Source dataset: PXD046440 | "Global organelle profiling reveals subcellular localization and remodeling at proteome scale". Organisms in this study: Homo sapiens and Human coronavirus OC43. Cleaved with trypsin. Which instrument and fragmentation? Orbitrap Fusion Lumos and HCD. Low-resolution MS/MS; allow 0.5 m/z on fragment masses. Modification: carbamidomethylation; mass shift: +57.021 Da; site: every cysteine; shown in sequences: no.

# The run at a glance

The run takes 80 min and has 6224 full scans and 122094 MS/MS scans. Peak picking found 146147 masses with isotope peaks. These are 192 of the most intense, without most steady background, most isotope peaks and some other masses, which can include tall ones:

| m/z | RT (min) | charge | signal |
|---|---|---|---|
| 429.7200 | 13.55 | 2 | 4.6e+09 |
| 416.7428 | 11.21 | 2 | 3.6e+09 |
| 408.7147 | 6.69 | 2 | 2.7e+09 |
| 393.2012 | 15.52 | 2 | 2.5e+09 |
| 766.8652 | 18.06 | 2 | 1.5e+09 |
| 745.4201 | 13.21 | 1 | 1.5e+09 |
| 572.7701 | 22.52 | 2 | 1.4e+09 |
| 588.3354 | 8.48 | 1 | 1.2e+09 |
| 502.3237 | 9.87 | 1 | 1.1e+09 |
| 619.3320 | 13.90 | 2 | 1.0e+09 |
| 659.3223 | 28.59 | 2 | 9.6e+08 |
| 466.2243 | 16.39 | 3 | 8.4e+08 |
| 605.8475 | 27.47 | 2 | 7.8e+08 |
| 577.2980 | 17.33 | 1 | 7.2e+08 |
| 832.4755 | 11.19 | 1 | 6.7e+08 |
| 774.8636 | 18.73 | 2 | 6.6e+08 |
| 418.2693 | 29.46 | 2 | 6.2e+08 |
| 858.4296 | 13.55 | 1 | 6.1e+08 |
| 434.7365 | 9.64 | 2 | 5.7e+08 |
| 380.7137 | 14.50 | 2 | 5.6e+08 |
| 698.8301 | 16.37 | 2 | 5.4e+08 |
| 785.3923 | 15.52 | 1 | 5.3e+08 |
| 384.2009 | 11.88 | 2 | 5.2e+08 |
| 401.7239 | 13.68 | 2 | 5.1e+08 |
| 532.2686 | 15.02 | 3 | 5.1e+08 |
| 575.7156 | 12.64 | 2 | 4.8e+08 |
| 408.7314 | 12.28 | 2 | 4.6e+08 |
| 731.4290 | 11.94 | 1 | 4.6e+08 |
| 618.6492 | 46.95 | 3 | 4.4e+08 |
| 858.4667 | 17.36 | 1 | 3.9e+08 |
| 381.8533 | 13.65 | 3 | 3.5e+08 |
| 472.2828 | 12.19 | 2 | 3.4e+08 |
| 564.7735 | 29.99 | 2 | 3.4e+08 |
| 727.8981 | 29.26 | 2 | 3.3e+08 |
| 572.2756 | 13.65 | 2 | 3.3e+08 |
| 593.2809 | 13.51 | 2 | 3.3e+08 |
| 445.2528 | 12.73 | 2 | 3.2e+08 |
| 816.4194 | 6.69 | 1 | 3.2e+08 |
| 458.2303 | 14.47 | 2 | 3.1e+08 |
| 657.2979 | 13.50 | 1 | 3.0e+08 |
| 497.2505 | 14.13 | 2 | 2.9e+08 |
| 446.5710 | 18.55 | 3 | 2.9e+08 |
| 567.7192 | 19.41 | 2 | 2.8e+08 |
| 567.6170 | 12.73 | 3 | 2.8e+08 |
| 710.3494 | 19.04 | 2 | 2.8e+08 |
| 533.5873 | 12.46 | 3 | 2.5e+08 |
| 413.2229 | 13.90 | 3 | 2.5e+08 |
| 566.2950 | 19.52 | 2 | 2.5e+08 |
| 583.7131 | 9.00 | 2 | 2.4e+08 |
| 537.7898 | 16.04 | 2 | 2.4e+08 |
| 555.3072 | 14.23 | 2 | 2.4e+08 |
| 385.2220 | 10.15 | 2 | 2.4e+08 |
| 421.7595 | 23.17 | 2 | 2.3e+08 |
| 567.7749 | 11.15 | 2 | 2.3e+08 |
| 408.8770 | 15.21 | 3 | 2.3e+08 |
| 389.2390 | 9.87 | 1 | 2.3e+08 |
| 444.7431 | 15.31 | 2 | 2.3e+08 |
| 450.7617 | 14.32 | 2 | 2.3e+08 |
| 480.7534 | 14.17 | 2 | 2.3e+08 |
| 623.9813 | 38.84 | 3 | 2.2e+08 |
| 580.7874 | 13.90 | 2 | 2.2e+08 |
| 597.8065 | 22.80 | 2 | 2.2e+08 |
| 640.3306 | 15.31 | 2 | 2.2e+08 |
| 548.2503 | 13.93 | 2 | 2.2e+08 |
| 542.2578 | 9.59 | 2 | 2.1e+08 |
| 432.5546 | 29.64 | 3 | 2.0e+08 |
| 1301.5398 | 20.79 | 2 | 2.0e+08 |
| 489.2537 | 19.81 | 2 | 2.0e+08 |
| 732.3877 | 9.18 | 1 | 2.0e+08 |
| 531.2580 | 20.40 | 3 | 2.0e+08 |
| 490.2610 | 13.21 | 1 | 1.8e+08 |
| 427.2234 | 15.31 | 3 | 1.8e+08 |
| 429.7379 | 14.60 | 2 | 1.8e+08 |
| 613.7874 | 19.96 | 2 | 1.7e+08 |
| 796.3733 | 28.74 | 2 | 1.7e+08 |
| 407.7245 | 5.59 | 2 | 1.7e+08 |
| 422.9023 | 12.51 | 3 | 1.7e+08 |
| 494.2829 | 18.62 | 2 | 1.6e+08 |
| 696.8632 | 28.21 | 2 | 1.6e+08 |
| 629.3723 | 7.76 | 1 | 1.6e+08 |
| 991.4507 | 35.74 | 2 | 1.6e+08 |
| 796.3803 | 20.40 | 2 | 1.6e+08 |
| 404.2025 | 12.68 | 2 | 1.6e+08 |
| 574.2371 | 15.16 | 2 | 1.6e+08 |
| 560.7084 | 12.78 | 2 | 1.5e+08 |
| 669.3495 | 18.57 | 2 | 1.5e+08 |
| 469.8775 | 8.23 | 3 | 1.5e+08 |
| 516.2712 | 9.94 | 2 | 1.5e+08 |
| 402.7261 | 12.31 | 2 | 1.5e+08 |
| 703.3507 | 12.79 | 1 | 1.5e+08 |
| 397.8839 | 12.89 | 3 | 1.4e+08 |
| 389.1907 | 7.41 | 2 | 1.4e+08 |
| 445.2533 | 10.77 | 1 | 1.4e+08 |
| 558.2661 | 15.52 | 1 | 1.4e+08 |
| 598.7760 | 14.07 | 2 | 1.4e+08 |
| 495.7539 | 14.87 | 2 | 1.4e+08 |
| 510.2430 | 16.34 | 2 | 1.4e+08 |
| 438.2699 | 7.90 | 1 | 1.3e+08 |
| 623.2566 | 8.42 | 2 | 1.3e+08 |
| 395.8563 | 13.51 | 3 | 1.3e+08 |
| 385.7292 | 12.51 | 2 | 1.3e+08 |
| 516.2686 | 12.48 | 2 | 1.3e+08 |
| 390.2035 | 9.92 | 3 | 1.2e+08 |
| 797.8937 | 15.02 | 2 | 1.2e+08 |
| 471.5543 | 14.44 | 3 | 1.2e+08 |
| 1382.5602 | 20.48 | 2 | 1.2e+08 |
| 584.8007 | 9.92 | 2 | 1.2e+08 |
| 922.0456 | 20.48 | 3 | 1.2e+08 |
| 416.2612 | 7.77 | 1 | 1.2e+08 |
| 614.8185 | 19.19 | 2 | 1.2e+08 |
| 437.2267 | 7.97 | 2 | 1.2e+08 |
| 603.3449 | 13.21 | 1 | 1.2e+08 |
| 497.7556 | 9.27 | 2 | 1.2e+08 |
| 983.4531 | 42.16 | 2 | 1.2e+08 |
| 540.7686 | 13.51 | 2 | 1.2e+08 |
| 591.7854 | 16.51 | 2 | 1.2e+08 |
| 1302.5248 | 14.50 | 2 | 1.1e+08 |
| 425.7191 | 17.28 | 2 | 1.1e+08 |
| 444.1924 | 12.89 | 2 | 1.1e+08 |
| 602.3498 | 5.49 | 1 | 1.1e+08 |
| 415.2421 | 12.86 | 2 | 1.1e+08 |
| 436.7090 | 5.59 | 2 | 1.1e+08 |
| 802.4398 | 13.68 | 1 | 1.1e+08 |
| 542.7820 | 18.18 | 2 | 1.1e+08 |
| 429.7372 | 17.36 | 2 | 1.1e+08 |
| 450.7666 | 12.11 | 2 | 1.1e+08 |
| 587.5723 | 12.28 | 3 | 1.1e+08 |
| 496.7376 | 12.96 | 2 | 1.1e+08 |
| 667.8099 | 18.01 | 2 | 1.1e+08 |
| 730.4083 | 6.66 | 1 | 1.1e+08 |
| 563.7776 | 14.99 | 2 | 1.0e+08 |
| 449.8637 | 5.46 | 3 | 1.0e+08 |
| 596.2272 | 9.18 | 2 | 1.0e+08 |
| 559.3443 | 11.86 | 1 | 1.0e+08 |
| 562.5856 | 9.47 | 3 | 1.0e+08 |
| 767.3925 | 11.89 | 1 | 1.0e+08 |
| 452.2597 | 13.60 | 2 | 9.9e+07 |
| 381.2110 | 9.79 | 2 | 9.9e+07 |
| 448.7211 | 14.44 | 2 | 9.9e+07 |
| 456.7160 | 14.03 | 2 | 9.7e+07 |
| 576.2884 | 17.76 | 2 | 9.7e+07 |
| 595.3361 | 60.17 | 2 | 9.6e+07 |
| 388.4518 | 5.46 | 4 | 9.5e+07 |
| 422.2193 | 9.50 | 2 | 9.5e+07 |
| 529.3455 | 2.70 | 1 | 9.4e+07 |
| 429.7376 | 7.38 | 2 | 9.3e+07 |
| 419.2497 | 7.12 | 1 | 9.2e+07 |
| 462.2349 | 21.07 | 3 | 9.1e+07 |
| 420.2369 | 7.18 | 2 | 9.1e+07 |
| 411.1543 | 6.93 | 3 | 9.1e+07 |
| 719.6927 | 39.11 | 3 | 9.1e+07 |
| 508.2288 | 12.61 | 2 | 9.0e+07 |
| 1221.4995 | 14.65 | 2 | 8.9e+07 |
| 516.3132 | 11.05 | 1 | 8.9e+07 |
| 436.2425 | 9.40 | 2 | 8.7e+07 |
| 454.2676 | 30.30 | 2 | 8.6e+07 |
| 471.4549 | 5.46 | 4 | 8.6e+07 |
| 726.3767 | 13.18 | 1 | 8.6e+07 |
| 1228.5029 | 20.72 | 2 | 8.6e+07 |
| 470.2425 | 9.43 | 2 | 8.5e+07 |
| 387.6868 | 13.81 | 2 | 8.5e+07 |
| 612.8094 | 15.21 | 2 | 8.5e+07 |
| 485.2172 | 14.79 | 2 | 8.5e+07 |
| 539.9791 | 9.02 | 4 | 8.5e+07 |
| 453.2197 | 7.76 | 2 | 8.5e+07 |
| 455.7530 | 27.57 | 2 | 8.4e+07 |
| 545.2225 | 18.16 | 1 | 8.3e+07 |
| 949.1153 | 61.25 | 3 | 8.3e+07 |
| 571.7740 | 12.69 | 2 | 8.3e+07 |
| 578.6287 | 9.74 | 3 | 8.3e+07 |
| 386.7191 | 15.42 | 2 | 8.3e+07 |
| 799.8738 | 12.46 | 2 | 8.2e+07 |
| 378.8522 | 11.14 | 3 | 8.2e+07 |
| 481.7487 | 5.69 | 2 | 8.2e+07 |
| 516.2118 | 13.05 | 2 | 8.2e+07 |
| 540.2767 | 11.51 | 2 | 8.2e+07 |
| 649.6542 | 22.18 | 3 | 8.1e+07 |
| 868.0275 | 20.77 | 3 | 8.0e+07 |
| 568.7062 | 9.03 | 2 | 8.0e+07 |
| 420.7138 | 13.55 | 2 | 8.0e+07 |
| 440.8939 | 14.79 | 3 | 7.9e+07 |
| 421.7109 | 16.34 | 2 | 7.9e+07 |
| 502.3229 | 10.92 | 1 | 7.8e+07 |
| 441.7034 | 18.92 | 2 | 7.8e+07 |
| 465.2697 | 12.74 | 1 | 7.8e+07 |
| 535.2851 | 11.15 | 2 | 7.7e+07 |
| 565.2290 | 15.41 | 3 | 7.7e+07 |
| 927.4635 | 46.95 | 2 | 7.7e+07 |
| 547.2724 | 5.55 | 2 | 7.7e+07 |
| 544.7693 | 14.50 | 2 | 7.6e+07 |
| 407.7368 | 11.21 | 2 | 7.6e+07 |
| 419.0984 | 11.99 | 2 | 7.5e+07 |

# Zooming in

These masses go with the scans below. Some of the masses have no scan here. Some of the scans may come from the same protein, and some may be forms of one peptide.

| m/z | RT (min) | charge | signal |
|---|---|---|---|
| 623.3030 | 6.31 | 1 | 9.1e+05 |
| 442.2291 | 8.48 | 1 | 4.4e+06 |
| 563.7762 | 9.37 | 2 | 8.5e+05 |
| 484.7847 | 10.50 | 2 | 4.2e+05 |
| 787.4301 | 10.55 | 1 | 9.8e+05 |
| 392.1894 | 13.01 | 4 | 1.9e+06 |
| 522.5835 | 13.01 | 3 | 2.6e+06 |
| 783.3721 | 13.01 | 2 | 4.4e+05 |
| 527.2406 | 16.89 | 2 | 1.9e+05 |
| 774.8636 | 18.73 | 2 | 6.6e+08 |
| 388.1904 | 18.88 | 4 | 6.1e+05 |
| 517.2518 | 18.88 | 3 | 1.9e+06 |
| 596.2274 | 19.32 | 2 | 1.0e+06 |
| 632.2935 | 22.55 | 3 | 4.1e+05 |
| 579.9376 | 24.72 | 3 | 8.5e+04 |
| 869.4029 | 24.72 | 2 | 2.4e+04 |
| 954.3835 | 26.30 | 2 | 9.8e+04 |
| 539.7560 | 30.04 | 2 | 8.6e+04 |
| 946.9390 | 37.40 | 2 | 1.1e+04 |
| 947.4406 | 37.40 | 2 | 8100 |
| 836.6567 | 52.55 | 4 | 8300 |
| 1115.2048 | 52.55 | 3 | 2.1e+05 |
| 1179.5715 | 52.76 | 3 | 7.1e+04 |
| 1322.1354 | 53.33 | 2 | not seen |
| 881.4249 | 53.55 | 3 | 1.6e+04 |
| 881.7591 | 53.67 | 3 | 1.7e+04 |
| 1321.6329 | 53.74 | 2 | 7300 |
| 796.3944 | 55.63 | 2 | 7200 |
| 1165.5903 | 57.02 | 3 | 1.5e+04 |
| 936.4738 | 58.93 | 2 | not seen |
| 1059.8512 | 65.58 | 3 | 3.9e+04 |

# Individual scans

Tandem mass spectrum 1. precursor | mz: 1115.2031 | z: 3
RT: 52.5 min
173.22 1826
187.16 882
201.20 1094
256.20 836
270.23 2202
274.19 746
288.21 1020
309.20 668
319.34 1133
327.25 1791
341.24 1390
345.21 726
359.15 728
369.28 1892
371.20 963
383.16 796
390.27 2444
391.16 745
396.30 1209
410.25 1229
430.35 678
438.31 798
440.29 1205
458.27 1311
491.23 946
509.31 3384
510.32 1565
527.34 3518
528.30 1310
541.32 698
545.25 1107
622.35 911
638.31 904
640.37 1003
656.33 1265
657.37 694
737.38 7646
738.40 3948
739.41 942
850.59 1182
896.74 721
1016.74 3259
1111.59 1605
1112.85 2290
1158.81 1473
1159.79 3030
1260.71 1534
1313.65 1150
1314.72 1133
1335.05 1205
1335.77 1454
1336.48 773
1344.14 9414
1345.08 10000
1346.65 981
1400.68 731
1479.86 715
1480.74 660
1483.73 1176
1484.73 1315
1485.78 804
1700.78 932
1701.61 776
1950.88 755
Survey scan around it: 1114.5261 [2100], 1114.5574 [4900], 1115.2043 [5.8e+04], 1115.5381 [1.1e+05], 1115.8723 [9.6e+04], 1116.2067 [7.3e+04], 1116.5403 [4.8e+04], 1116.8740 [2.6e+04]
Ion assignments: 173.22 is a2, 201.20 is b2, 270.23 is b3-H2O, 288.21 is b3, 319.34 is y3, 359.15 is a4, 369.28 is b4-H2O or y7²⁺, 390.27 is y4, 391.16 is y4 iso1, 509.31 is y5-H2O, 510.32 is y5-H2O iso1, 527.34 is y5, 528.30 is y5 iso1, 545.25 is b6, 622.35 is y6-H2O, 640.37 is y6, 737.38 is y7, 738.40 is y7 iso1, 850.59 is y8 or y16²⁺, 1111.59 is y10, 1158.81 is y22²⁺ or b24-H2O²⁺, 1313.65 is y12 or b14, 1483.73 is y14, 1484.73 is y14 iso1
Sequence: SISVSALPASDSPTPSFSEGLSDTCIPLHASGR
Confidence: 85%
Not ruled out: nothing close
Source protein: Kinase suppressor of Ras 1 (KSR1, Q8IVT5)

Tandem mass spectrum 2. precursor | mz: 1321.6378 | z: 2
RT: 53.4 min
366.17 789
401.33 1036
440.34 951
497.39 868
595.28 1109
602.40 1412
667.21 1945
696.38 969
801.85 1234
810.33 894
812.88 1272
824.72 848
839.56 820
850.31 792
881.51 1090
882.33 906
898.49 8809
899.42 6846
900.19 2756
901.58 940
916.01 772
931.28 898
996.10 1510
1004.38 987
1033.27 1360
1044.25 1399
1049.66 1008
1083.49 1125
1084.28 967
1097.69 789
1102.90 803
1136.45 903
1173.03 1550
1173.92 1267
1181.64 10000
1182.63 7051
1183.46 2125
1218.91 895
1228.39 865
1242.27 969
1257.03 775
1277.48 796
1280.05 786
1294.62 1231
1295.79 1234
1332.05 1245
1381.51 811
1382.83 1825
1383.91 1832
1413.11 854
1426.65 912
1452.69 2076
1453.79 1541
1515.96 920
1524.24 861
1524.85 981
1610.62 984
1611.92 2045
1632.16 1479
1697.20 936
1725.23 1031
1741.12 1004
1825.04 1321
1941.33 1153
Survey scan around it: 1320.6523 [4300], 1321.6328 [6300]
Ion assignments: 497.39 is b6-H2O, 602.40 is b7, 881.51 is y9-NH3, 898.49 is y9, 901.58 is b10-H2O, 1004.38 is a11, 1181.64 is y11, 1182.63 is y11 iso1, 1257.03 is y26²⁺, 1277.48 is y12-NH3, 1294.62 is y12, 1295.79 is y12 iso1, 1381.51 is y13, 1452.69 is y14, 1453.79 is y14 iso1, 1610.62 is y16, 1825.04 is y18
Sequence: ESGSGPSTDTLSAASLPWPPGSSQLGR
Confidence: 90%
Not ruled out: nothing close
Source protein: Kinase suppressor of Ras 1 (KSR1, Q8IVT5)

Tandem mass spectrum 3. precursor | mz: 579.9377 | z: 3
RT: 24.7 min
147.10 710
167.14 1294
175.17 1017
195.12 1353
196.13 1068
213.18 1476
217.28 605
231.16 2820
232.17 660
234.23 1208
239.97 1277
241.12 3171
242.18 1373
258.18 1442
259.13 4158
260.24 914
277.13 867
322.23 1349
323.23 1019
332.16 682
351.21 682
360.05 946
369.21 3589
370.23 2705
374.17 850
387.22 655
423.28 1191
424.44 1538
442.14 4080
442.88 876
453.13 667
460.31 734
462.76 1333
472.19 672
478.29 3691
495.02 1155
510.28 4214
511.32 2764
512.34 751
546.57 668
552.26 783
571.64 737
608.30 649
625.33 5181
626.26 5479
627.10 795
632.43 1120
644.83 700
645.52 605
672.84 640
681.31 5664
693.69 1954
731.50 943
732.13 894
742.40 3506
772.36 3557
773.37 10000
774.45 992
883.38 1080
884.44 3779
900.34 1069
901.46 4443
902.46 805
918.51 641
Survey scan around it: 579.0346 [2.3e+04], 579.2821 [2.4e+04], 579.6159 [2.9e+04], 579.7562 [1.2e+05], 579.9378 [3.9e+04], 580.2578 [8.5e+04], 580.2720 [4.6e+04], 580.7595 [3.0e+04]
Ion assignments: 147.10 is y1, 234.23 is y2, 259.13 is b2-H2O, 277.13 is b2, 360.05 is b3-H2O or y6²⁺, 460.31 is y4-H2O, 478.29 is y4, 510.28 is b9²⁺, 632.43 is y11²⁺, 681.31 is y12²⁺, 731.50 is y13²⁺
Sequence: EM[Oxidation]TPGKDEDQLPFSK
Confidence: 98%
Not ruled out: nothing close
Source protein: Kinase suppressor of Ras 1 (KSR1, Q8IVT5)

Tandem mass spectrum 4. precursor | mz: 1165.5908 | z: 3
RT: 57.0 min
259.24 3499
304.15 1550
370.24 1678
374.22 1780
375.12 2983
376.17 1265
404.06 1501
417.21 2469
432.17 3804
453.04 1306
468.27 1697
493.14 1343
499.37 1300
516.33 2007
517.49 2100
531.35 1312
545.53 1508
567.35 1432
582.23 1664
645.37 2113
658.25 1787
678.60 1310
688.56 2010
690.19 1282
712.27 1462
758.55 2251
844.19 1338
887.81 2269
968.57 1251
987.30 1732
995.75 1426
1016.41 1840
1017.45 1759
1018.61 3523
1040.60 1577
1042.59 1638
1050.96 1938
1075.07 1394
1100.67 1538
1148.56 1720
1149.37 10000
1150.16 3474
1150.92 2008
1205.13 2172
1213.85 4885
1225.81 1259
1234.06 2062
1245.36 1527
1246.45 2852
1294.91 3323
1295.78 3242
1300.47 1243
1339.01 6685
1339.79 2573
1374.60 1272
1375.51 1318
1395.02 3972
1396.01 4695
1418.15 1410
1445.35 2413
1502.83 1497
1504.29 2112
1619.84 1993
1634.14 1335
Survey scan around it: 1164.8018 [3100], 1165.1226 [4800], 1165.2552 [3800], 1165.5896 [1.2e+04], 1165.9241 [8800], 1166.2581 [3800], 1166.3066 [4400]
Ion assignments: no ion series assigned
Sequence: none found

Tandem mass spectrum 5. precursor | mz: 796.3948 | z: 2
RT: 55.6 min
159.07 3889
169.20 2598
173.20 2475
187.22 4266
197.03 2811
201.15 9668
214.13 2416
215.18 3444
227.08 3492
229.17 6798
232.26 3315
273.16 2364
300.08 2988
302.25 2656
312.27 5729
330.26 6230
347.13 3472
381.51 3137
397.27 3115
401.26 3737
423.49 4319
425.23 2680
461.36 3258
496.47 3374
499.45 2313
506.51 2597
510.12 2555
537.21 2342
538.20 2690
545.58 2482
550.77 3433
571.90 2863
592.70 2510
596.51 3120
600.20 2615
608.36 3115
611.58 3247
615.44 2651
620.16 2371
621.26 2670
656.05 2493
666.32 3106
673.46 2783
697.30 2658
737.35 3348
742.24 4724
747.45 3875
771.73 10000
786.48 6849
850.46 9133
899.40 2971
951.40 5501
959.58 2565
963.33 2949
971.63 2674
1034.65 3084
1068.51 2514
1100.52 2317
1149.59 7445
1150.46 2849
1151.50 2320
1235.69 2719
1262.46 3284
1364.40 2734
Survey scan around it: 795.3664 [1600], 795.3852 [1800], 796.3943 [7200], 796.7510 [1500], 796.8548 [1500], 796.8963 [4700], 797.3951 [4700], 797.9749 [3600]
Ion assignments: 201.15 is a2, 229.17 is b2, 302.25 is a3, 312.27 is b3-H2O, 330.26 is b3, 347.13 is y3, 425.23 is b4-H2O, 461.36 is y4, 608.36 is y5, 673.46 is y12-H2O²⁺, 737.35 is y6, 742.24 is b7, 850.46 is y7, 963.33 is y8, 1034.65 is y9, 1149.59 is y10, 1150.46 is y10 iso1, 1262.46 is y11
Sequence: DLTLDALLEM[Oxidation]NEAK
Confidence: 99%
Not ruled out: nothing close
Source protein: Kinase suppressor of Ras 1 (KSR1, Q8IVT5)

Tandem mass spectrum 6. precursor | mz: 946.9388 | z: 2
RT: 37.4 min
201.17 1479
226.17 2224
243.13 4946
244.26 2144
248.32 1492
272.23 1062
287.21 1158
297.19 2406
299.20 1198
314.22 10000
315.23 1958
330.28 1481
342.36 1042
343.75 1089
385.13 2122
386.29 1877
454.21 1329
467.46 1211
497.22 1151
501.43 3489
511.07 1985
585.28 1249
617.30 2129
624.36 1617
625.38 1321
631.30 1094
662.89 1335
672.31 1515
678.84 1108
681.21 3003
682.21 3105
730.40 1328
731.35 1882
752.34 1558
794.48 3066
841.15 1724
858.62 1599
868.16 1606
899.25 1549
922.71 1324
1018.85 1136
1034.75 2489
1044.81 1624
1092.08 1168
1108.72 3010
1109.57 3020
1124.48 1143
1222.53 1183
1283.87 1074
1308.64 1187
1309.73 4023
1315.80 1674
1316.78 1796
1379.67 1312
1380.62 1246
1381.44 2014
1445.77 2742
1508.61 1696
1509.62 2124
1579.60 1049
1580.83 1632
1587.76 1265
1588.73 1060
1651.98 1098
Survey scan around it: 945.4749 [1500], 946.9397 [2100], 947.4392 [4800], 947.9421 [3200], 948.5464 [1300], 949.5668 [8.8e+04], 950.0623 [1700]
Ion assignments: 226.17 is b2-NH3, 243.13 is b2, 297.19 is b3-NH3, 314.22 is b3, 385.13 is b4, 497.22 is b5-NH3, 585.28 is b6, 624.36 is y6, 672.31 is b7, 681.21 is y7, 794.48 is y8, 1108.72 is y10, 1308.64 is y12, 1379.67 is y13, 1380.62 is y13 iso1, 1508.61 is y14, 1579.60 is y15
Sequence: NQAAEASIWQIGSGEGM[Oxidation]K
Confidence: 99%
Not ruled out: nothing close
Source protein: Kinase suppressor of Ras 1 (KSR1, Q8IVT5)

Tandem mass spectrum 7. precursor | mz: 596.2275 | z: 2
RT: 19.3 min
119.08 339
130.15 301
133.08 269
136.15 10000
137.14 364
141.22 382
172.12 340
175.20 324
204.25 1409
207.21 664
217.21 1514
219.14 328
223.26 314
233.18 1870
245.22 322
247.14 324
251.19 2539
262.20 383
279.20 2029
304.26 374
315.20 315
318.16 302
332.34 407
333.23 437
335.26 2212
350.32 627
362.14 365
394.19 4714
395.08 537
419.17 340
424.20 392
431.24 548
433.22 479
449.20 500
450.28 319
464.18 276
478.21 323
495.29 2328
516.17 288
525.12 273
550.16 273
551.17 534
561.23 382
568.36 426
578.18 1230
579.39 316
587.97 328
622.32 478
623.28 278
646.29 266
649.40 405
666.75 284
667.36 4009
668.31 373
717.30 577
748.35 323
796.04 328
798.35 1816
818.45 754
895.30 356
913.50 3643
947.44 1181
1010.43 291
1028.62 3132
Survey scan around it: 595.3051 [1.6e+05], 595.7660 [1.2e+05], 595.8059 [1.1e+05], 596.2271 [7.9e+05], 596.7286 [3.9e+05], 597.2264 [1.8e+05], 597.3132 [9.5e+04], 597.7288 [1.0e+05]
Ion assignments: 217.21 is y2-NH3, 251.19 is a2, 279.20 is b2, 394.19 is b3, 395.08 is b3 iso1, 667.36 is y6, 668.31 is y6 iso1, 798.35 is y7, 913.50 is y8, 1010.43 is y9-H2O, 1028.62 is y9
Sequence: YDDMAACMKS
Confidence: 99%
Not ruled out: nothing close
Source protein: 14-3-3 protein zeta/delta (YWHAZ, P63104)

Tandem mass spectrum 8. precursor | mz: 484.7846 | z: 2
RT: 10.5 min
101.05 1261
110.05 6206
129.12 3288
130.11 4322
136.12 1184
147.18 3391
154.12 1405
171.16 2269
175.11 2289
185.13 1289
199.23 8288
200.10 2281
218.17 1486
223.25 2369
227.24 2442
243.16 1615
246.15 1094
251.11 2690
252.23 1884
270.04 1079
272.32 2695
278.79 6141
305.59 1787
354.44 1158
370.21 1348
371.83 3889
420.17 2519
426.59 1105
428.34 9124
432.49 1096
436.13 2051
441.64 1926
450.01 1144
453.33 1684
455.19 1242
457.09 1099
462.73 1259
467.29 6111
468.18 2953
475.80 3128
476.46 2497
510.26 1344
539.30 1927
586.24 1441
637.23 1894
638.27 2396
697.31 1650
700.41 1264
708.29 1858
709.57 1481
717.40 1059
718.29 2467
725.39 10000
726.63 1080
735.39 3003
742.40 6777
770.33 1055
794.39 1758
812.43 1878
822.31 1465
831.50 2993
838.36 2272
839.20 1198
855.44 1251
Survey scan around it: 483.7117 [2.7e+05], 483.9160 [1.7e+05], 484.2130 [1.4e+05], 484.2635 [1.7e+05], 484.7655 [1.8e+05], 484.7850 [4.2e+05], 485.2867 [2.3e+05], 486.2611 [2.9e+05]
Ion assignments: 175.11 is y1, 227.24 is b2-NH3, 272.32 is y2, 428.34 is y3 or b4, 475.80 is p-H2O²⁺, 697.31 is b6, 725.39 is y6, 794.39 is b7
Sequence: ENLALRPR
Confidence: 55%
Not ruled out: ILERQGPR, probability 5%
Another sequence also explains some of the peaks.
Source protein: Vacuolar protein sorting-associated protein 37D (VPS37D, Q86XT2), if the peptide is right

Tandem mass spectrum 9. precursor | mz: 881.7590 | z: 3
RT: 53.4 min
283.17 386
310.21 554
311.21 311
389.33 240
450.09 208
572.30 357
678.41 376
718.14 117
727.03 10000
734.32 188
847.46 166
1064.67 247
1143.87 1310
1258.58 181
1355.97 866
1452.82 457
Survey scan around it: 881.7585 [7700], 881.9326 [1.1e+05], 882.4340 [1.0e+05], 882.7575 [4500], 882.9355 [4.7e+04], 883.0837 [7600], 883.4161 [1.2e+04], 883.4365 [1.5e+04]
Ion assignments: no ion series assigned
Sequence: no peptide assigned

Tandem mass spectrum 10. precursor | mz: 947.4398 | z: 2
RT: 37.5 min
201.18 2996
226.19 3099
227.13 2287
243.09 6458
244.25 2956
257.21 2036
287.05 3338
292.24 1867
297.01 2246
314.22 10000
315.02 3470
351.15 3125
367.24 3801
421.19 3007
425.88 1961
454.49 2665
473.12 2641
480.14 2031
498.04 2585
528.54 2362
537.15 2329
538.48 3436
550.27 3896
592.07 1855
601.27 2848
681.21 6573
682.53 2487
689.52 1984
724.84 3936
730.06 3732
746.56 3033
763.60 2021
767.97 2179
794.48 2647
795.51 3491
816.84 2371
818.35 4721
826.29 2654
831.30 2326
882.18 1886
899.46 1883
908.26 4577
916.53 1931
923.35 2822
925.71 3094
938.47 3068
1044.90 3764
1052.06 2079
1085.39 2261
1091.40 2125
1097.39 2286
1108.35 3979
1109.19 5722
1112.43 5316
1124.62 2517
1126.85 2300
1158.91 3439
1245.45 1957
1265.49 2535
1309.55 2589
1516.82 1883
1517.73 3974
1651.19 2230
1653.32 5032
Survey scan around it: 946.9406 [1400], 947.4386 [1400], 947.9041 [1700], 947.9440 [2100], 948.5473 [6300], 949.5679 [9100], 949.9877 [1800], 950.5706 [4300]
Against scan 6, this peptide measures about 1.00 Da heavier. The peaks in common include that scan's b2, b3, y7, y8 and y10.
Ion assignments: 226.19 is b2-NH3, 243.09 is b2, 297.01 is b3-NH3, 314.22 is b3, 351.15 is y3, 367.24 is b4-H2O, 480.14 is y4, 537.15 is y5, 681.21 is y7, 794.48 is y8, 826.29 is y16²⁺, 923.35 is y9, 938.47 is p-H2O²⁺, 1091.40 is y10-H2O, 1109.19 is y10, 1309.55 is y12
Sequence: NQAAEASIWQ[Deamidated]IGSGEGM[Oxidation]K
Confidence: 50%
Not ruled out: NQAAEASIWQIGSGEGM[Oxidation]K at M+1, probability 45%
Either deamidation, or the instrument picked a heavier isotope.
Source protein: Kinase suppressor of Ras 1 (KSR1, Q8IVT5)

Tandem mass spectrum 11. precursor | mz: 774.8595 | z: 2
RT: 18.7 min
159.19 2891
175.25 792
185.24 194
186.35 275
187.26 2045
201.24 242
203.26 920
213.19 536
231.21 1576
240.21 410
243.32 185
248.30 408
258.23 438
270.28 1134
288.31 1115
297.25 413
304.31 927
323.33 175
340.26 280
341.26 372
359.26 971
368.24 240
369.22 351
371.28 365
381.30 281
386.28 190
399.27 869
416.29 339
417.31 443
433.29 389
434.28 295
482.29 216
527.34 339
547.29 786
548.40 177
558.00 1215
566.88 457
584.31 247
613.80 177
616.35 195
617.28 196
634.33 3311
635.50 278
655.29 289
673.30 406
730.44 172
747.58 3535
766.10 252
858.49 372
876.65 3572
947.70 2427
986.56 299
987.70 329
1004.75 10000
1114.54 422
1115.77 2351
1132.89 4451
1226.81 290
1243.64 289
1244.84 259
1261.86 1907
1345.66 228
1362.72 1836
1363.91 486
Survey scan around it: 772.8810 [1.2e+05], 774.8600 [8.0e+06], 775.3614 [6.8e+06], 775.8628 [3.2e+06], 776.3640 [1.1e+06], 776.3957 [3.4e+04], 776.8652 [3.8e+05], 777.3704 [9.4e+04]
Ion assignments: 159.19 is a2, 175.25 is y1, 187.26 is b2, 270.28 is b3-H2O, 288.31 is b3, 304.31 is y2, 399.27 is b4-H2O, 416.29 is y3-NH3, 417.31 is b4, 433.29 is y3, 527.34 is b5-H2O, 547.29 is y4, 548.40 is y4 iso1, 558.00 is y10-H2O²⁺, 566.88 is y10²⁺, 584.31 is b6-H2O, 634.33 is y5, 635.50 is y5 iso1, 730.44 is y6-NH3, 747.58 is y6, 766.10 is p-H2O²⁺, 858.49 is y7-H2O, 876.65 is y7, 947.70 is y8, 986.56 is y9-H2O, 987.70 is y9-NH3, 1004.75 is y9, 1114.54 is y10-H2O, 1115.77 is y10-NH3, 1132.89 is y10, 1243.64 is y11-H2O, 1261.86 is y11, 1345.66 is y12-NH3, 1362.72 is y12, 1363.91 is y12 iso1
Sequence: SVTEQGAELSNEER
Confidence: 99%
Not ruled out: nothing close
Source protein: 14-3-3 protein zeta/delta (YWHAZ, P63104)

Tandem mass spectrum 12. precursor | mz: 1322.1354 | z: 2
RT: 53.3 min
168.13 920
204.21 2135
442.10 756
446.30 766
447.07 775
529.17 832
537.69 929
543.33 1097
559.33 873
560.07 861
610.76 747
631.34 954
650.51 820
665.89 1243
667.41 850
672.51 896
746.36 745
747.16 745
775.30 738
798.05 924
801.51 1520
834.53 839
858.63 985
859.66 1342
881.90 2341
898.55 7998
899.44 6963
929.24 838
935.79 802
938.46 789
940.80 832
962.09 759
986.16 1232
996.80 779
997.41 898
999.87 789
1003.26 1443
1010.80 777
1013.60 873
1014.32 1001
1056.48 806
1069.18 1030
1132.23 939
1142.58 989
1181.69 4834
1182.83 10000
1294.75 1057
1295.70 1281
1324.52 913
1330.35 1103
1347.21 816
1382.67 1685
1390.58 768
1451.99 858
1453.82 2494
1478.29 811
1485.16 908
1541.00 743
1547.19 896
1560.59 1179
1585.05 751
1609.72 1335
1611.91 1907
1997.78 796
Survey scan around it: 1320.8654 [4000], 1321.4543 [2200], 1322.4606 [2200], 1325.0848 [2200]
Ion assignments: 543.33 is y5-H2O, 631.34 is y6-NH3, 962.09 is y19-H2O²⁺, 1014.32 is b11-H2O, 1182.83 is y11, 1295.70 is y12, 1382.67 is y13, 1453.82 is y14, 1541.00 is b17-H2O, 1611.91 is y16
Sequence: ESGSGPSTDTLSAASLPWPPGSSQ[Deamidated]LGR
Confidence: 45%
Not ruled out: ESGSGPSTDTLSAASLPWPPGSSQLGR at M+1, probability 15%
Either deamidation, or the instrument picked a heavier isotope.
Source protein: Kinase suppressor of Ras 1 (KSR1, Q8IVT5), if the peptide is right

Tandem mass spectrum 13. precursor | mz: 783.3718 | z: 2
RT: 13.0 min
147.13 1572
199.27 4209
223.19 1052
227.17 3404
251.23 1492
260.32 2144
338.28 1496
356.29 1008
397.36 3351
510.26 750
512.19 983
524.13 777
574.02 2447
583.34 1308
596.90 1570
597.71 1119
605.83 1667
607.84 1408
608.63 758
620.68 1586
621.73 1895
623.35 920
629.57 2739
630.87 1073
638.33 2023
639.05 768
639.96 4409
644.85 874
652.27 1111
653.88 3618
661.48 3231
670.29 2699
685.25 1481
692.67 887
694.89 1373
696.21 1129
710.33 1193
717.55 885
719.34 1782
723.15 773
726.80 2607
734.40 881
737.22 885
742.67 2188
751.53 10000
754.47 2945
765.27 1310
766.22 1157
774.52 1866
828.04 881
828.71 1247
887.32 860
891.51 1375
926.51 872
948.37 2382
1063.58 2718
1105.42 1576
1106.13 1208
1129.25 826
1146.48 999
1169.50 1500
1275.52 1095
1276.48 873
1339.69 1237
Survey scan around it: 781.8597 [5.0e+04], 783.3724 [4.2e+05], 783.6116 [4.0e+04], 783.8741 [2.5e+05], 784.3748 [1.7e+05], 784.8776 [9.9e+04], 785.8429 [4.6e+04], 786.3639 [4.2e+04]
Ion assignments: 147.13 is y1, 199.27 is a2, 227.17 is b2, 260.32 is y2, 338.28 is b3-H2O, 356.29 is b3, 397.36 is y3, 512.19 is y4, 605.83 is y10²⁺, 623.35 is y5-NH3, 653.88 is b11²⁺, 661.48 is y11-H2O²⁺, 670.29 is y11²⁺, 726.80 is y12²⁺, 754.47 is y6, 774.52 is p-H2O²⁺, 891.51 is y7, 926.51 is b8, 948.37 is y8, 1063.58 is y9, 1169.50 is b10, 1339.69 is y11
Sequence: LLEM[Oxidation]DGHNQDHLK
Confidence: 99%
Not ruled out: nothing close
Source protein: Kinase suppressor of Ras 1 (KSR1, Q8IVT5)

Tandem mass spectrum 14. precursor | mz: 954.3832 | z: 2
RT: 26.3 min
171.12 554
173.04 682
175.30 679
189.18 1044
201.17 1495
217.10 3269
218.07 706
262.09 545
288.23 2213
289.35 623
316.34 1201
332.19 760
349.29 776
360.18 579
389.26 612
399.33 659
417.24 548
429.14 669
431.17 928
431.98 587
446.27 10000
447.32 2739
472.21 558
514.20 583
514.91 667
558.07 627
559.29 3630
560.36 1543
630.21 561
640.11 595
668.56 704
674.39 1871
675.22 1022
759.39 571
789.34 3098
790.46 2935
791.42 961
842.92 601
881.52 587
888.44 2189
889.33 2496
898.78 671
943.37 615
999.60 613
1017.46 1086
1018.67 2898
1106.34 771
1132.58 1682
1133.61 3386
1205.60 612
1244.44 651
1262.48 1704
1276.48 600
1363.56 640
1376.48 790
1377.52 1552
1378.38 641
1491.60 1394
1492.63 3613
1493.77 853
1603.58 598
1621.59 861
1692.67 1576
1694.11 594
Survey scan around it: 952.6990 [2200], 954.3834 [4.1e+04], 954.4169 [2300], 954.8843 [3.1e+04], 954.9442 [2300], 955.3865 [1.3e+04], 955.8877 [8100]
Ion assignments: 175.30 is y1, 189.18 is a2, 217.10 is b2, 262.09 is y2, 288.23 is b3, 332.19 is y3-NH3, 349.29 is y3, 389.26 is a4, 417.24 is b4, 429.14 is y4-NH3, 446.27 is y4, 447.32 is y4 iso1, 514.20 is b5-H2O, 559.29 is y5, 560.36 is y5 iso1, 630.21 is b6-NH3, 674.39 is y6, 675.22 is y6 iso1, 789.34 is y7, 888.44 is y8, 999.60 is y9-H2O, 1017.46 is y9, 1132.58 is y10, 1244.44 is y11-NH3, 1376.48 is y12, 1491.60 is y13, 1603.58 is y14-NH3
Sequence: SEAEDDEDEVDDLPSSR
Confidence: 99%
Not ruled out: nothing close
Source protein: Kinase suppressor of Ras 1 (KSR1, Q8IVT5)

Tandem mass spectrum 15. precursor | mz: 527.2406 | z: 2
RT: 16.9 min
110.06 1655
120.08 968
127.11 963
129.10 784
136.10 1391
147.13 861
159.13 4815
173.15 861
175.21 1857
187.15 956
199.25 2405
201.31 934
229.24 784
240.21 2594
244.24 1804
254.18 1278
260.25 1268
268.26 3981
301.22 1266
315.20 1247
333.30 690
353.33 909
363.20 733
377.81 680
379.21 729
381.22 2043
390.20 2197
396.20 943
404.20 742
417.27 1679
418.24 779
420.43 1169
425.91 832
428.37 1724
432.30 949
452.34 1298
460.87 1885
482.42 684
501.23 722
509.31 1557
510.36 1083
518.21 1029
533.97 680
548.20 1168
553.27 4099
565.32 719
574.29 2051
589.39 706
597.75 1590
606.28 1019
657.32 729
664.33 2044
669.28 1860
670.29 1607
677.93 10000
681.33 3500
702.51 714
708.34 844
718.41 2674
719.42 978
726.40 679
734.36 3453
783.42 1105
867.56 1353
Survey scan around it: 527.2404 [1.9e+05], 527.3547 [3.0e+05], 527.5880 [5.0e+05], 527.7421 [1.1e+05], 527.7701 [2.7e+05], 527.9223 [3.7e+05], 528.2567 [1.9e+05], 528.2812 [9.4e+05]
Ion assignments: 136.10 is immonium Y, 175.21 is y1, 187.15 is b2, 268.26 is y4-H2O²⁺, 390.20 is y3, 501.23 is b4, 518.21 is p-H2O²⁺, 553.27 is y4, 664.33 is b5, 681.33 is y5, 734.36 is b6-NH3, 867.56 is y6
Sequence: ADWQYSQR
Confidence: 95%
Not ruled out: nothing close
Source protein: Alpha/beta hydrolase domain-containing protein 17C (ABHD17C, Q6PCB6)

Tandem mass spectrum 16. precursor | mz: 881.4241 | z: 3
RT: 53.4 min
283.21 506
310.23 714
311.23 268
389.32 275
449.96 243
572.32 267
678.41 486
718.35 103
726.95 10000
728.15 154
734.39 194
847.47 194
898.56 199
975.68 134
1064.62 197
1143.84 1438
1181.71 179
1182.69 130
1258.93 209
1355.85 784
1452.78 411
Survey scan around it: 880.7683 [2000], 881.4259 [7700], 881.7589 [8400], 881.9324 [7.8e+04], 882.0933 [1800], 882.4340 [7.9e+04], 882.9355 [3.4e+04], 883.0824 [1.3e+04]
Same neutral mass as scan 2, in a different charge state and at about the same time. The peaks in common include that scan's y9, y11 and y14.
Ion assignments: 449.96 is y9²⁺, 726.95 is y14²⁺, 898.56 is y9, 1181.71 is y11, 1182.69 is y11 iso1, 1452.78 is y14
Sequence: ESGSGPSTDTLSAASLPWPPGSSQLGR
Confidence: 60%
Not ruled out: nothing close
Source protein: Kinase suppressor of Ras 1 (KSR1, Q8IVT5), if the peptide is right

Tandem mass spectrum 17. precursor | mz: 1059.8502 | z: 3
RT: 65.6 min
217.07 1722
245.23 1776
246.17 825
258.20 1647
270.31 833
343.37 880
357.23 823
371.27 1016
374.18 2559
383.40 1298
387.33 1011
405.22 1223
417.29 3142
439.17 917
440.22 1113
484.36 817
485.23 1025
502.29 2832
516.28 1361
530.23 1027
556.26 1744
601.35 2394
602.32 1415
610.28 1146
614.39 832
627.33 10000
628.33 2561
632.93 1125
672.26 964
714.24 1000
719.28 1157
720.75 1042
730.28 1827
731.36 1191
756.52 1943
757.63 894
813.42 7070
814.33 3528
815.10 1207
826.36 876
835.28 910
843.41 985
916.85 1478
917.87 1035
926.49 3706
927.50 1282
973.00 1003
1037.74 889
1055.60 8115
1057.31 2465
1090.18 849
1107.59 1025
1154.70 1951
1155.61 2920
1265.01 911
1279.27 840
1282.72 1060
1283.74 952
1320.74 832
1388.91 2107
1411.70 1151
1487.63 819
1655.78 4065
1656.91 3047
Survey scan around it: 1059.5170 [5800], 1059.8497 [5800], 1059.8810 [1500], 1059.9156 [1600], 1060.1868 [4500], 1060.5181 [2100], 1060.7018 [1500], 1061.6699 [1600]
Ion assignments: 371.27 is b4-NH3, 417.29 is y4, 530.23 is y5, 556.26 is b6-H2O, 627.33 is y6, 628.33 is y6 iso1, 719.28 is b7-H2O, 756.52 is y7, 757.63 is y7 iso1, 813.42 is y8, 814.33 is y8 iso1, 926.49 is y9, 927.50 is y9 iso1, 1055.60 is y10, 1107.59 is b10, 1154.70 is y11, 1282.72 is y12, 1283.74 is y12 iso1, 1411.70 is y13, 1655.78 is y15, 1656.91 is y15 iso1
Sequence: ASQTSVYLQEWDIPFEQVELGEPIGQGR at M+1
Confidence: 80%
Not ruled out: ASQTSVYLQ[Deamidated]EWDIPFEQVELGEPIGQGR, probability 5%
Either deamidation, or the instrument picked a heavier isotope.
Source protein: Kinase suppressor of Ras 1 (KSR1, Q8IVT5)

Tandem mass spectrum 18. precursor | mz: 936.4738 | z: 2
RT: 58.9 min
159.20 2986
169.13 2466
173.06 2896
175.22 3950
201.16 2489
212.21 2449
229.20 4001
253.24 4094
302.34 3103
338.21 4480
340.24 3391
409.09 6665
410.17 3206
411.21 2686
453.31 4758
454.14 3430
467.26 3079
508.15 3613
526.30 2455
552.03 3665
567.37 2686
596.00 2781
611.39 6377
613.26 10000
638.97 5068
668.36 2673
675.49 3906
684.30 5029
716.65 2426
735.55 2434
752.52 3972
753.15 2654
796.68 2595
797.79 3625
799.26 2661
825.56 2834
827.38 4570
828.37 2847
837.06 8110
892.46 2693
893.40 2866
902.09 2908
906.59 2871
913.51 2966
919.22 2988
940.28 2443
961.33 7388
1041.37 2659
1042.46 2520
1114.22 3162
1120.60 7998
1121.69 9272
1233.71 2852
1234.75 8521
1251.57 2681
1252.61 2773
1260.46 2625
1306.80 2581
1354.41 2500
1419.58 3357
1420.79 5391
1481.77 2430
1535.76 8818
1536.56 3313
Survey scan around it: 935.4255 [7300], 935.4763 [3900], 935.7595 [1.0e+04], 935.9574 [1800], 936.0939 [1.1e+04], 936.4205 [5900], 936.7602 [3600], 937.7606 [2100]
Ion assignments: 159.20 is immonium W, 173.06 is a2, 175.22 is y1, 201.16 is b2, 338.21 is b3, 453.31 is b4, 613.26 is y5, 684.30 is y6, 752.52 is b6, 797.79 is y7, 1120.60 is y9, 1233.71 is y10, 1419.58 is y11
Sequence: LSHDWLCYLAPEIVR
Confidence: 99%
Not ruled out: nothing close
Source protein: Kinase suppressor of Ras 1 (KSR1, Q8IVT5)

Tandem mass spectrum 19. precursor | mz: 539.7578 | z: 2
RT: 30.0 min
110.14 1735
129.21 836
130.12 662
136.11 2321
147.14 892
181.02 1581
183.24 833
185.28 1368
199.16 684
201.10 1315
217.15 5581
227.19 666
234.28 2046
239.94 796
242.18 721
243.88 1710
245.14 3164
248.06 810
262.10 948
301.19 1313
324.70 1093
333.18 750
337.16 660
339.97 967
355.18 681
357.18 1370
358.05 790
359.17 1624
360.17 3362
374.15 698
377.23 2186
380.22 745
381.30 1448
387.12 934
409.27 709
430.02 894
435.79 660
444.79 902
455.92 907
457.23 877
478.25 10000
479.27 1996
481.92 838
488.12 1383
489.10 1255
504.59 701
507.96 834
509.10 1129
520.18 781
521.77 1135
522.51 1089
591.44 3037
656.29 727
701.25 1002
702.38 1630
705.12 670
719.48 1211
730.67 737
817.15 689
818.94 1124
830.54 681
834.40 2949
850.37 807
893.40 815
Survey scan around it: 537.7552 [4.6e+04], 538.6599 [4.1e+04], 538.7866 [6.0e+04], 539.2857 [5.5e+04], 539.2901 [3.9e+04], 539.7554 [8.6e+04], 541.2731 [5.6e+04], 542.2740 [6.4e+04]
Compared with scan 3, the neutral mass is about 659.29 Da lighter. Shared peaks include that scan's y1, y2 and y4.
Ion assignments: 129.21 is y1-H2O, 147.14 is y1, 217.15 is a2, 227.19 is b2-H2O, 234.28 is y2, 239.94 is y4²⁺, 245.14 is b2, 360.17 is b3, 381.30 is y3, 478.25 is y4, 479.27 is y4 iso1, 488.12 is b4, 591.44 is y5, 719.48 is y6, 834.40 is y7
Sequence: DEDQLPFSK
Confidence: 99%
Not ruled out: nothing close
Source protein: Kinase suppressor of Ras 1 (KSR1, Q8IVT5)

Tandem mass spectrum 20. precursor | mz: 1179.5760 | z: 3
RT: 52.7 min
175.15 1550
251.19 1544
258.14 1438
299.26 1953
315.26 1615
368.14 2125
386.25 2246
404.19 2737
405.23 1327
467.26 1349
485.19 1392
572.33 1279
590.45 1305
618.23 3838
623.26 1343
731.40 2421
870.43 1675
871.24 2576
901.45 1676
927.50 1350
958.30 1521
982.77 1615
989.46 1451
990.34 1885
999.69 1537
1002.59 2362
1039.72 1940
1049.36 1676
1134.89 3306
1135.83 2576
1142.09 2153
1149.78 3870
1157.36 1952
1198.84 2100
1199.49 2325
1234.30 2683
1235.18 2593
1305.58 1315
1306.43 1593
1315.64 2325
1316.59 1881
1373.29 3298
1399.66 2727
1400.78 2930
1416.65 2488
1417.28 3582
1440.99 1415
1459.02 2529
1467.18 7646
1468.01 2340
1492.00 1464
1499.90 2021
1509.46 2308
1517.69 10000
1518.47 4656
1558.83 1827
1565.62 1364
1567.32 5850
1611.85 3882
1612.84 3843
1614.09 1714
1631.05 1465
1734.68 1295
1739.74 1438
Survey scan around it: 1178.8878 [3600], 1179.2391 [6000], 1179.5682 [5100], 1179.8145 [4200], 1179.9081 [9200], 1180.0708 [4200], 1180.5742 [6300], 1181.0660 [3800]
Ion assignments: 175.15 is y1, 258.14 is b3-H2O, 386.25 is b5-H2O or y3-NH3, 404.19 is b5, 485.19 is b6-H2O, 618.23 is y6, 731.40 is y7, 870.43 is y16²⁺, 901.45 is y9, 999.69 is y18²⁺, 1002.59 is y10, 1049.36 is y19²⁺, 1142.09 is y20²⁺, 1149.78 is y11, 1199.49 is y21²⁺, 1373.29 is y24²⁺, 1399.66 is y13, 1400.78 is y13 iso1, 1416.65 is y25²⁺, 1467.18 is y26²⁺, 1517.69 is y27²⁺ or b29²⁺, 1567.32 is y28²⁺, 1611.85 is y15, 1612.84 is y15 iso1
Sequence: SSTGAVTTSNYANWVQ[Deamidated]EKPDHLFTGLIGGTNNR
Confidence: 75%
Not ruled out: SSTGAVTTSN[Deamidated]YANWVQEKPDHLFTGLIGGTNNR, probability 15%
The peaks do not settle the modification site.

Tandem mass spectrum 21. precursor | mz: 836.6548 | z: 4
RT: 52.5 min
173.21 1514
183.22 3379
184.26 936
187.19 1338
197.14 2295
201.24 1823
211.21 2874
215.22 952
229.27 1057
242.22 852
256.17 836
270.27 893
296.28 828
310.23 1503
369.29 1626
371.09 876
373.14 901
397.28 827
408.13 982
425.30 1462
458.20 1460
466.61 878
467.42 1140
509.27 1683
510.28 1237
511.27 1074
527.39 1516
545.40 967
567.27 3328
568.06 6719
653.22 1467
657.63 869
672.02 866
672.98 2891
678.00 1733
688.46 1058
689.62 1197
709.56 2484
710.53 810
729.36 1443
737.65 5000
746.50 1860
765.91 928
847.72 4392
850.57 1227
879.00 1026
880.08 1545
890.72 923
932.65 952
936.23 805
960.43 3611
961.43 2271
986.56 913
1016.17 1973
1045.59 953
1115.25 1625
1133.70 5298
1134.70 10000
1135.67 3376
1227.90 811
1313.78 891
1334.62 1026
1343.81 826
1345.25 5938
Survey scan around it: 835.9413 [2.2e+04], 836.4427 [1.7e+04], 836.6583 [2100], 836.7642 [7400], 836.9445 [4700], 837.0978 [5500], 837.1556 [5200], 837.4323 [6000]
The same neutral mass as scan 1, in a different charge state and at about the same time. The peaks in common include that scan's b2, b6, y5 and y7.
Ion assignments: 173.21 is a2, 183.22 is b2-H2O, 201.24 is b2, 215.22 is y2-NH3, 270.27 is b3-H2O, 369.29 is b4-H2O or y7²⁺, 509.27 is y5-H2O, 527.39 is y5, 545.40 is b6, 567.27 is y16³⁺, 657.63 is y12²⁺ or b14²⁺, 678.00 is y19³⁺, 737.65 is y7, 850.57 is y8 or y16²⁺, 1016.17 is y19²⁺ or b21²⁺, 1115.25 is y21²⁺, 1313.78 is y12 or b14, 1343.81 is y26²⁺ or b27-H2O²⁺
Sequence: SISVSALPASDSPTPSFSEGLSDTCIPLHASGR
Confidence: 90%
Not ruled out: nothing close
Source protein: Kinase suppressor of Ras 1 (KSR1, Q8IVT5)

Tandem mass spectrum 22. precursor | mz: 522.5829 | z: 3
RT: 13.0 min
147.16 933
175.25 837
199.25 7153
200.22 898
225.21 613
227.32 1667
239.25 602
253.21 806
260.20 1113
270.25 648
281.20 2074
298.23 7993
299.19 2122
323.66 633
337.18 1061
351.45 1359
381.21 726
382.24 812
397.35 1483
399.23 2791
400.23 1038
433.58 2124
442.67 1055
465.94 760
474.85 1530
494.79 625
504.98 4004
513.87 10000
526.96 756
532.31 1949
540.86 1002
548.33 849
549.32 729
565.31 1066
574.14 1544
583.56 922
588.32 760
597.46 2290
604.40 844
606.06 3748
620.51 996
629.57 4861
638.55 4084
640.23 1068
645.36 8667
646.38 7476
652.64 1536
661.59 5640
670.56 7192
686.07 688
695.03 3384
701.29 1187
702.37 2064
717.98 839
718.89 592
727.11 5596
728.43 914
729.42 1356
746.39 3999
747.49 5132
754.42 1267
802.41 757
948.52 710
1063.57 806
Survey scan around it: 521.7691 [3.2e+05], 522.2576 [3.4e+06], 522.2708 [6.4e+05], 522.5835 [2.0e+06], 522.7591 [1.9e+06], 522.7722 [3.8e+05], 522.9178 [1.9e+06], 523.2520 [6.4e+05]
The same neutral mass as scan 13, at another charge and at about the same time. Recurring here: that scan's y2, y3, y6, y8, y9, y10²⁺, y11²⁺ and y12²⁺.
Ion assignments: 147.16 is y1, 199.25 is a2 or y3²⁺, 227.32 is b2, 260.20 is y2, 298.23 is y7³⁺, 397.35 is y3, 465.94 is y8-H2O²⁺, 474.85 is y8²⁺, 532.31 is y9²⁺, 606.06 is y10²⁺, 640.23 is y5, 670.56 is y11²⁺, 701.29 is b12-H2O²⁺, 717.98 is y12-H2O²⁺, 727.11 is y12²⁺, 754.42 is y6, 948.52 is y8, 1063.57 is y9
Sequence: LLEM[Oxidation]DGHNQDHLK
Confidence: 99%
Not ruled out: nothing close
Source protein: Kinase suppressor of Ras 1 (KSR1, Q8IVT5)

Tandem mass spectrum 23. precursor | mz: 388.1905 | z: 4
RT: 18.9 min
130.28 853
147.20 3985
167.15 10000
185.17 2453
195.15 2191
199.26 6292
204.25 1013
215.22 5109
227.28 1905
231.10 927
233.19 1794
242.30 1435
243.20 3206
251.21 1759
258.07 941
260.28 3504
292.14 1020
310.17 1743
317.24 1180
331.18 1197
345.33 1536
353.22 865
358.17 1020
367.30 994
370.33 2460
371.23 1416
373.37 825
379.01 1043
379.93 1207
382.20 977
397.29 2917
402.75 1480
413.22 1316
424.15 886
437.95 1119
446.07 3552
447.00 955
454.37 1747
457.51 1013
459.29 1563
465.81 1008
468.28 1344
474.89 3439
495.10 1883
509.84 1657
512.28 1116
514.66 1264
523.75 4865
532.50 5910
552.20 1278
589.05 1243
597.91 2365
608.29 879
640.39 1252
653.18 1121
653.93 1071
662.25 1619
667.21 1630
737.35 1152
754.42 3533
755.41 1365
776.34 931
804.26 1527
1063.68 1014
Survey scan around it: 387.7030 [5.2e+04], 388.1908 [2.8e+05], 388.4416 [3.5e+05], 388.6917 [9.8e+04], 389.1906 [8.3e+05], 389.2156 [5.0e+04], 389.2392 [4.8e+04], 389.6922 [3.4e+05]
Compared with scan 22, the neutral mass is about 15.99 Da lighter. Shared peaks include scan 22's y1, y2, y3, y5, y6, y8²⁺, y9 and y9²⁺. Shifted by that mass, divided by the ion's charge: scan 22's y10²⁺ to 597.91.
Ion assignments: 147.20 is y1, 199.26 is a2, 227.28 is b2, 242.30 is y2-H2O, 243.20 is y2-NH3, 260.28 is y2, 317.24 is y8³⁺, 397.29 is y3, 446.07 is y7²⁺, 459.29 is a4, 474.89 is y8²⁺, 512.28 is y4, 532.50 is y9²⁺, 597.91 is y10²⁺, 640.39 is y5, 754.42 is y6, 755.41 is y6 iso1, 1063.68 is y9
Sequence: LLEMDGHNQDHLK
Confidence: 99%
Not ruled out: nothing close
Source protein: Kinase suppressor of Ras 1 (KSR1, Q8IVT5)

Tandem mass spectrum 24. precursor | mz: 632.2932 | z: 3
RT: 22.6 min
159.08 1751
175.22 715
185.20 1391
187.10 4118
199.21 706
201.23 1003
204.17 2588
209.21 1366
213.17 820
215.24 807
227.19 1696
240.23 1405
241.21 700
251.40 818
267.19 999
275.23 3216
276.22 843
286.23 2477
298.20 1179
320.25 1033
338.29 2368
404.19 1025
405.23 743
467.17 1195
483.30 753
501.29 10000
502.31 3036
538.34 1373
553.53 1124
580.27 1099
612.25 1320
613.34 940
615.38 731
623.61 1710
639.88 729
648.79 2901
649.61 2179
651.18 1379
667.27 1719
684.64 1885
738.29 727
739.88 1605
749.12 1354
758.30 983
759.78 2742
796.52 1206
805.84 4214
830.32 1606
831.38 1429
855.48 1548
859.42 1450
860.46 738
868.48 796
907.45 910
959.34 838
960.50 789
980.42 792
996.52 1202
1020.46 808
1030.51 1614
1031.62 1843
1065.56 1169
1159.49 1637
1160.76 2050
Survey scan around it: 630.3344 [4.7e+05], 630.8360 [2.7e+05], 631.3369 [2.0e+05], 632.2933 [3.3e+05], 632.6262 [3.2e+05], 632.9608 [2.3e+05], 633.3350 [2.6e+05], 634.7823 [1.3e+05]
Ion assignments: 159.08 is a2, 187.10 is b2, 204.17 is y2, 251.40 is y5²⁺, 275.23 is y3, 286.23 is b3, 404.19 is y4, 483.30 is y5-H2O, 501.29 is y5, 502.31 is y5 iso1, 580.27 is y11²⁺, 639.88 is y12-H2O²⁺, 648.79 is y12²⁺, 684.64 is y13²⁺, 739.88 is y14-H2O²⁺, 749.12 is y14²⁺, 796.52 is y15-H2O²⁺, 805.84 is y15²⁺, 830.32 is y8, 959.34 is y9, 1030.51 is y10, 1065.56 is b10, 1159.49 is y11
Sequence: ADVLEAHEAEAEEPEAGK
Confidence: 99%
Not ruled out: nothing close
Source protein: Kinase suppressor of Ras 1 (KSR1, Q8IVT5)

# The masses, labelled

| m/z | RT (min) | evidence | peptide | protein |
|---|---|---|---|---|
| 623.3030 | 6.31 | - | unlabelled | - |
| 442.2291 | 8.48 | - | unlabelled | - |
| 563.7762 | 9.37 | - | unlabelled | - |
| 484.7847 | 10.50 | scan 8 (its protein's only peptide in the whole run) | ENLALRPR (uncertain) | VPS37D, if the peptide is right (rests on one peptide) |
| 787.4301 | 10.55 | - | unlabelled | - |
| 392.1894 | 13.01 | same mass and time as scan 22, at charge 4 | LLEM[Oxidation]DGHNQDHLK | KSR1 |
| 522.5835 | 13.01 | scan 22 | LLEM[Oxidation]DGHNQDHLK | KSR1 |
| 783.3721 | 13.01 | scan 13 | LLEM[Oxidation]DGHNQDHLK | KSR1 |
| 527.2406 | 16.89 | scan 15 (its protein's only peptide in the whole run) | ADWQYSQR | ABHD17C (rests on one peptide) |
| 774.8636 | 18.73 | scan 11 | SVTEQGAELSNEER | YWHAZ |
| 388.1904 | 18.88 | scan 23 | LLEMDGHNQDHLK | KSR1 |
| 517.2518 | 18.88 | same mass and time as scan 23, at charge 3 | LLEMDGHNQDHLK | KSR1 |
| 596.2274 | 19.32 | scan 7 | YDDMAACMKS | YWHAZ |
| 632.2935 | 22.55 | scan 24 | ADVLEAHEAEAEEPEAGK | KSR1 |
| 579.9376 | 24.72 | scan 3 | EM[Oxidation]TPGKDEDQLPFSK | KSR1 |
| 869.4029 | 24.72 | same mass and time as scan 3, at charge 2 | EM[Oxidation]TPGKDEDQLPFSK | KSR1 |
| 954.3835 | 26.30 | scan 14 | SEAEDDEDEVDDLPSSR | KSR1 |
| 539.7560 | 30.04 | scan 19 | DEDQLPFSK | KSR1 |
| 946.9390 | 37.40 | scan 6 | NQAAEASIWQIGSGEGM[Oxidation]K | KSR1 |
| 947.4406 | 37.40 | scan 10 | NQAAEASIWQ[Deamidated]IGSGEGM[Oxidation]K (uncertain) | KSR1 |
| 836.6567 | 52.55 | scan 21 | SISVSALPASDSPTPSFSEGLSDTCIPLHASGR | KSR1 |
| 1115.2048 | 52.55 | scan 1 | SISVSALPASDSPTPSFSEGLSDTCIPLHASGR | KSR1 |
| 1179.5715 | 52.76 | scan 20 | SSTGAVTTSNYANWVQ[Deamidated]EKPDHLFTGLIGGTNNR (site uncertain) | - |
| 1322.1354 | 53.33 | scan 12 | ESGSGPSTDTLSAASLPWPPGSSQ[Deamidated]LGR (only a guess) | KSR1, if the peptide is right |
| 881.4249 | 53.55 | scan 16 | ESGSGPSTDTLSAASLPWPPGSSQLGR (uncertain) | KSR1, if the peptide is right |
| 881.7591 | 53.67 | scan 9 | unlabelled | - |
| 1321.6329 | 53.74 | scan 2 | ESGSGPSTDTLSAASLPWPPGSSQLGR | KSR1 |
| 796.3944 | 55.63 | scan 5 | DLTLDALLEM[Oxidation]NEAK | KSR1 |
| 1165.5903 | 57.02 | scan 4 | unlabelled | - |
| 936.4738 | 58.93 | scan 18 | LSHDWLCYLAPEIVR | KSR1 |
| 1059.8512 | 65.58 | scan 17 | ASQTSVYLQEWDIPFEQVELGEPIGQGR at M+1 (uncertain) | KSR1 |

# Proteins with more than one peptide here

- Scans 1, 2, 3, 5, 6, 10, 13, 14, 17, 18, 19, 21, 22, 23 and 24: 11 peptides of Kinase suppressor of Ras 1 (KSR1, Q8IVT5). These scans cover residues 129-142, 191-217, 227-259, 551-585, 596-623, 640-652, 771-800 and 823-840 of its 923 residues. Scans 12 and 16 may belong here too.
- Scans 7 and 11: 2 peptides of 14-3-3 protein zeta/delta (YWHAZ, P63104). These scans cover residues 19-41 of its 245 residues.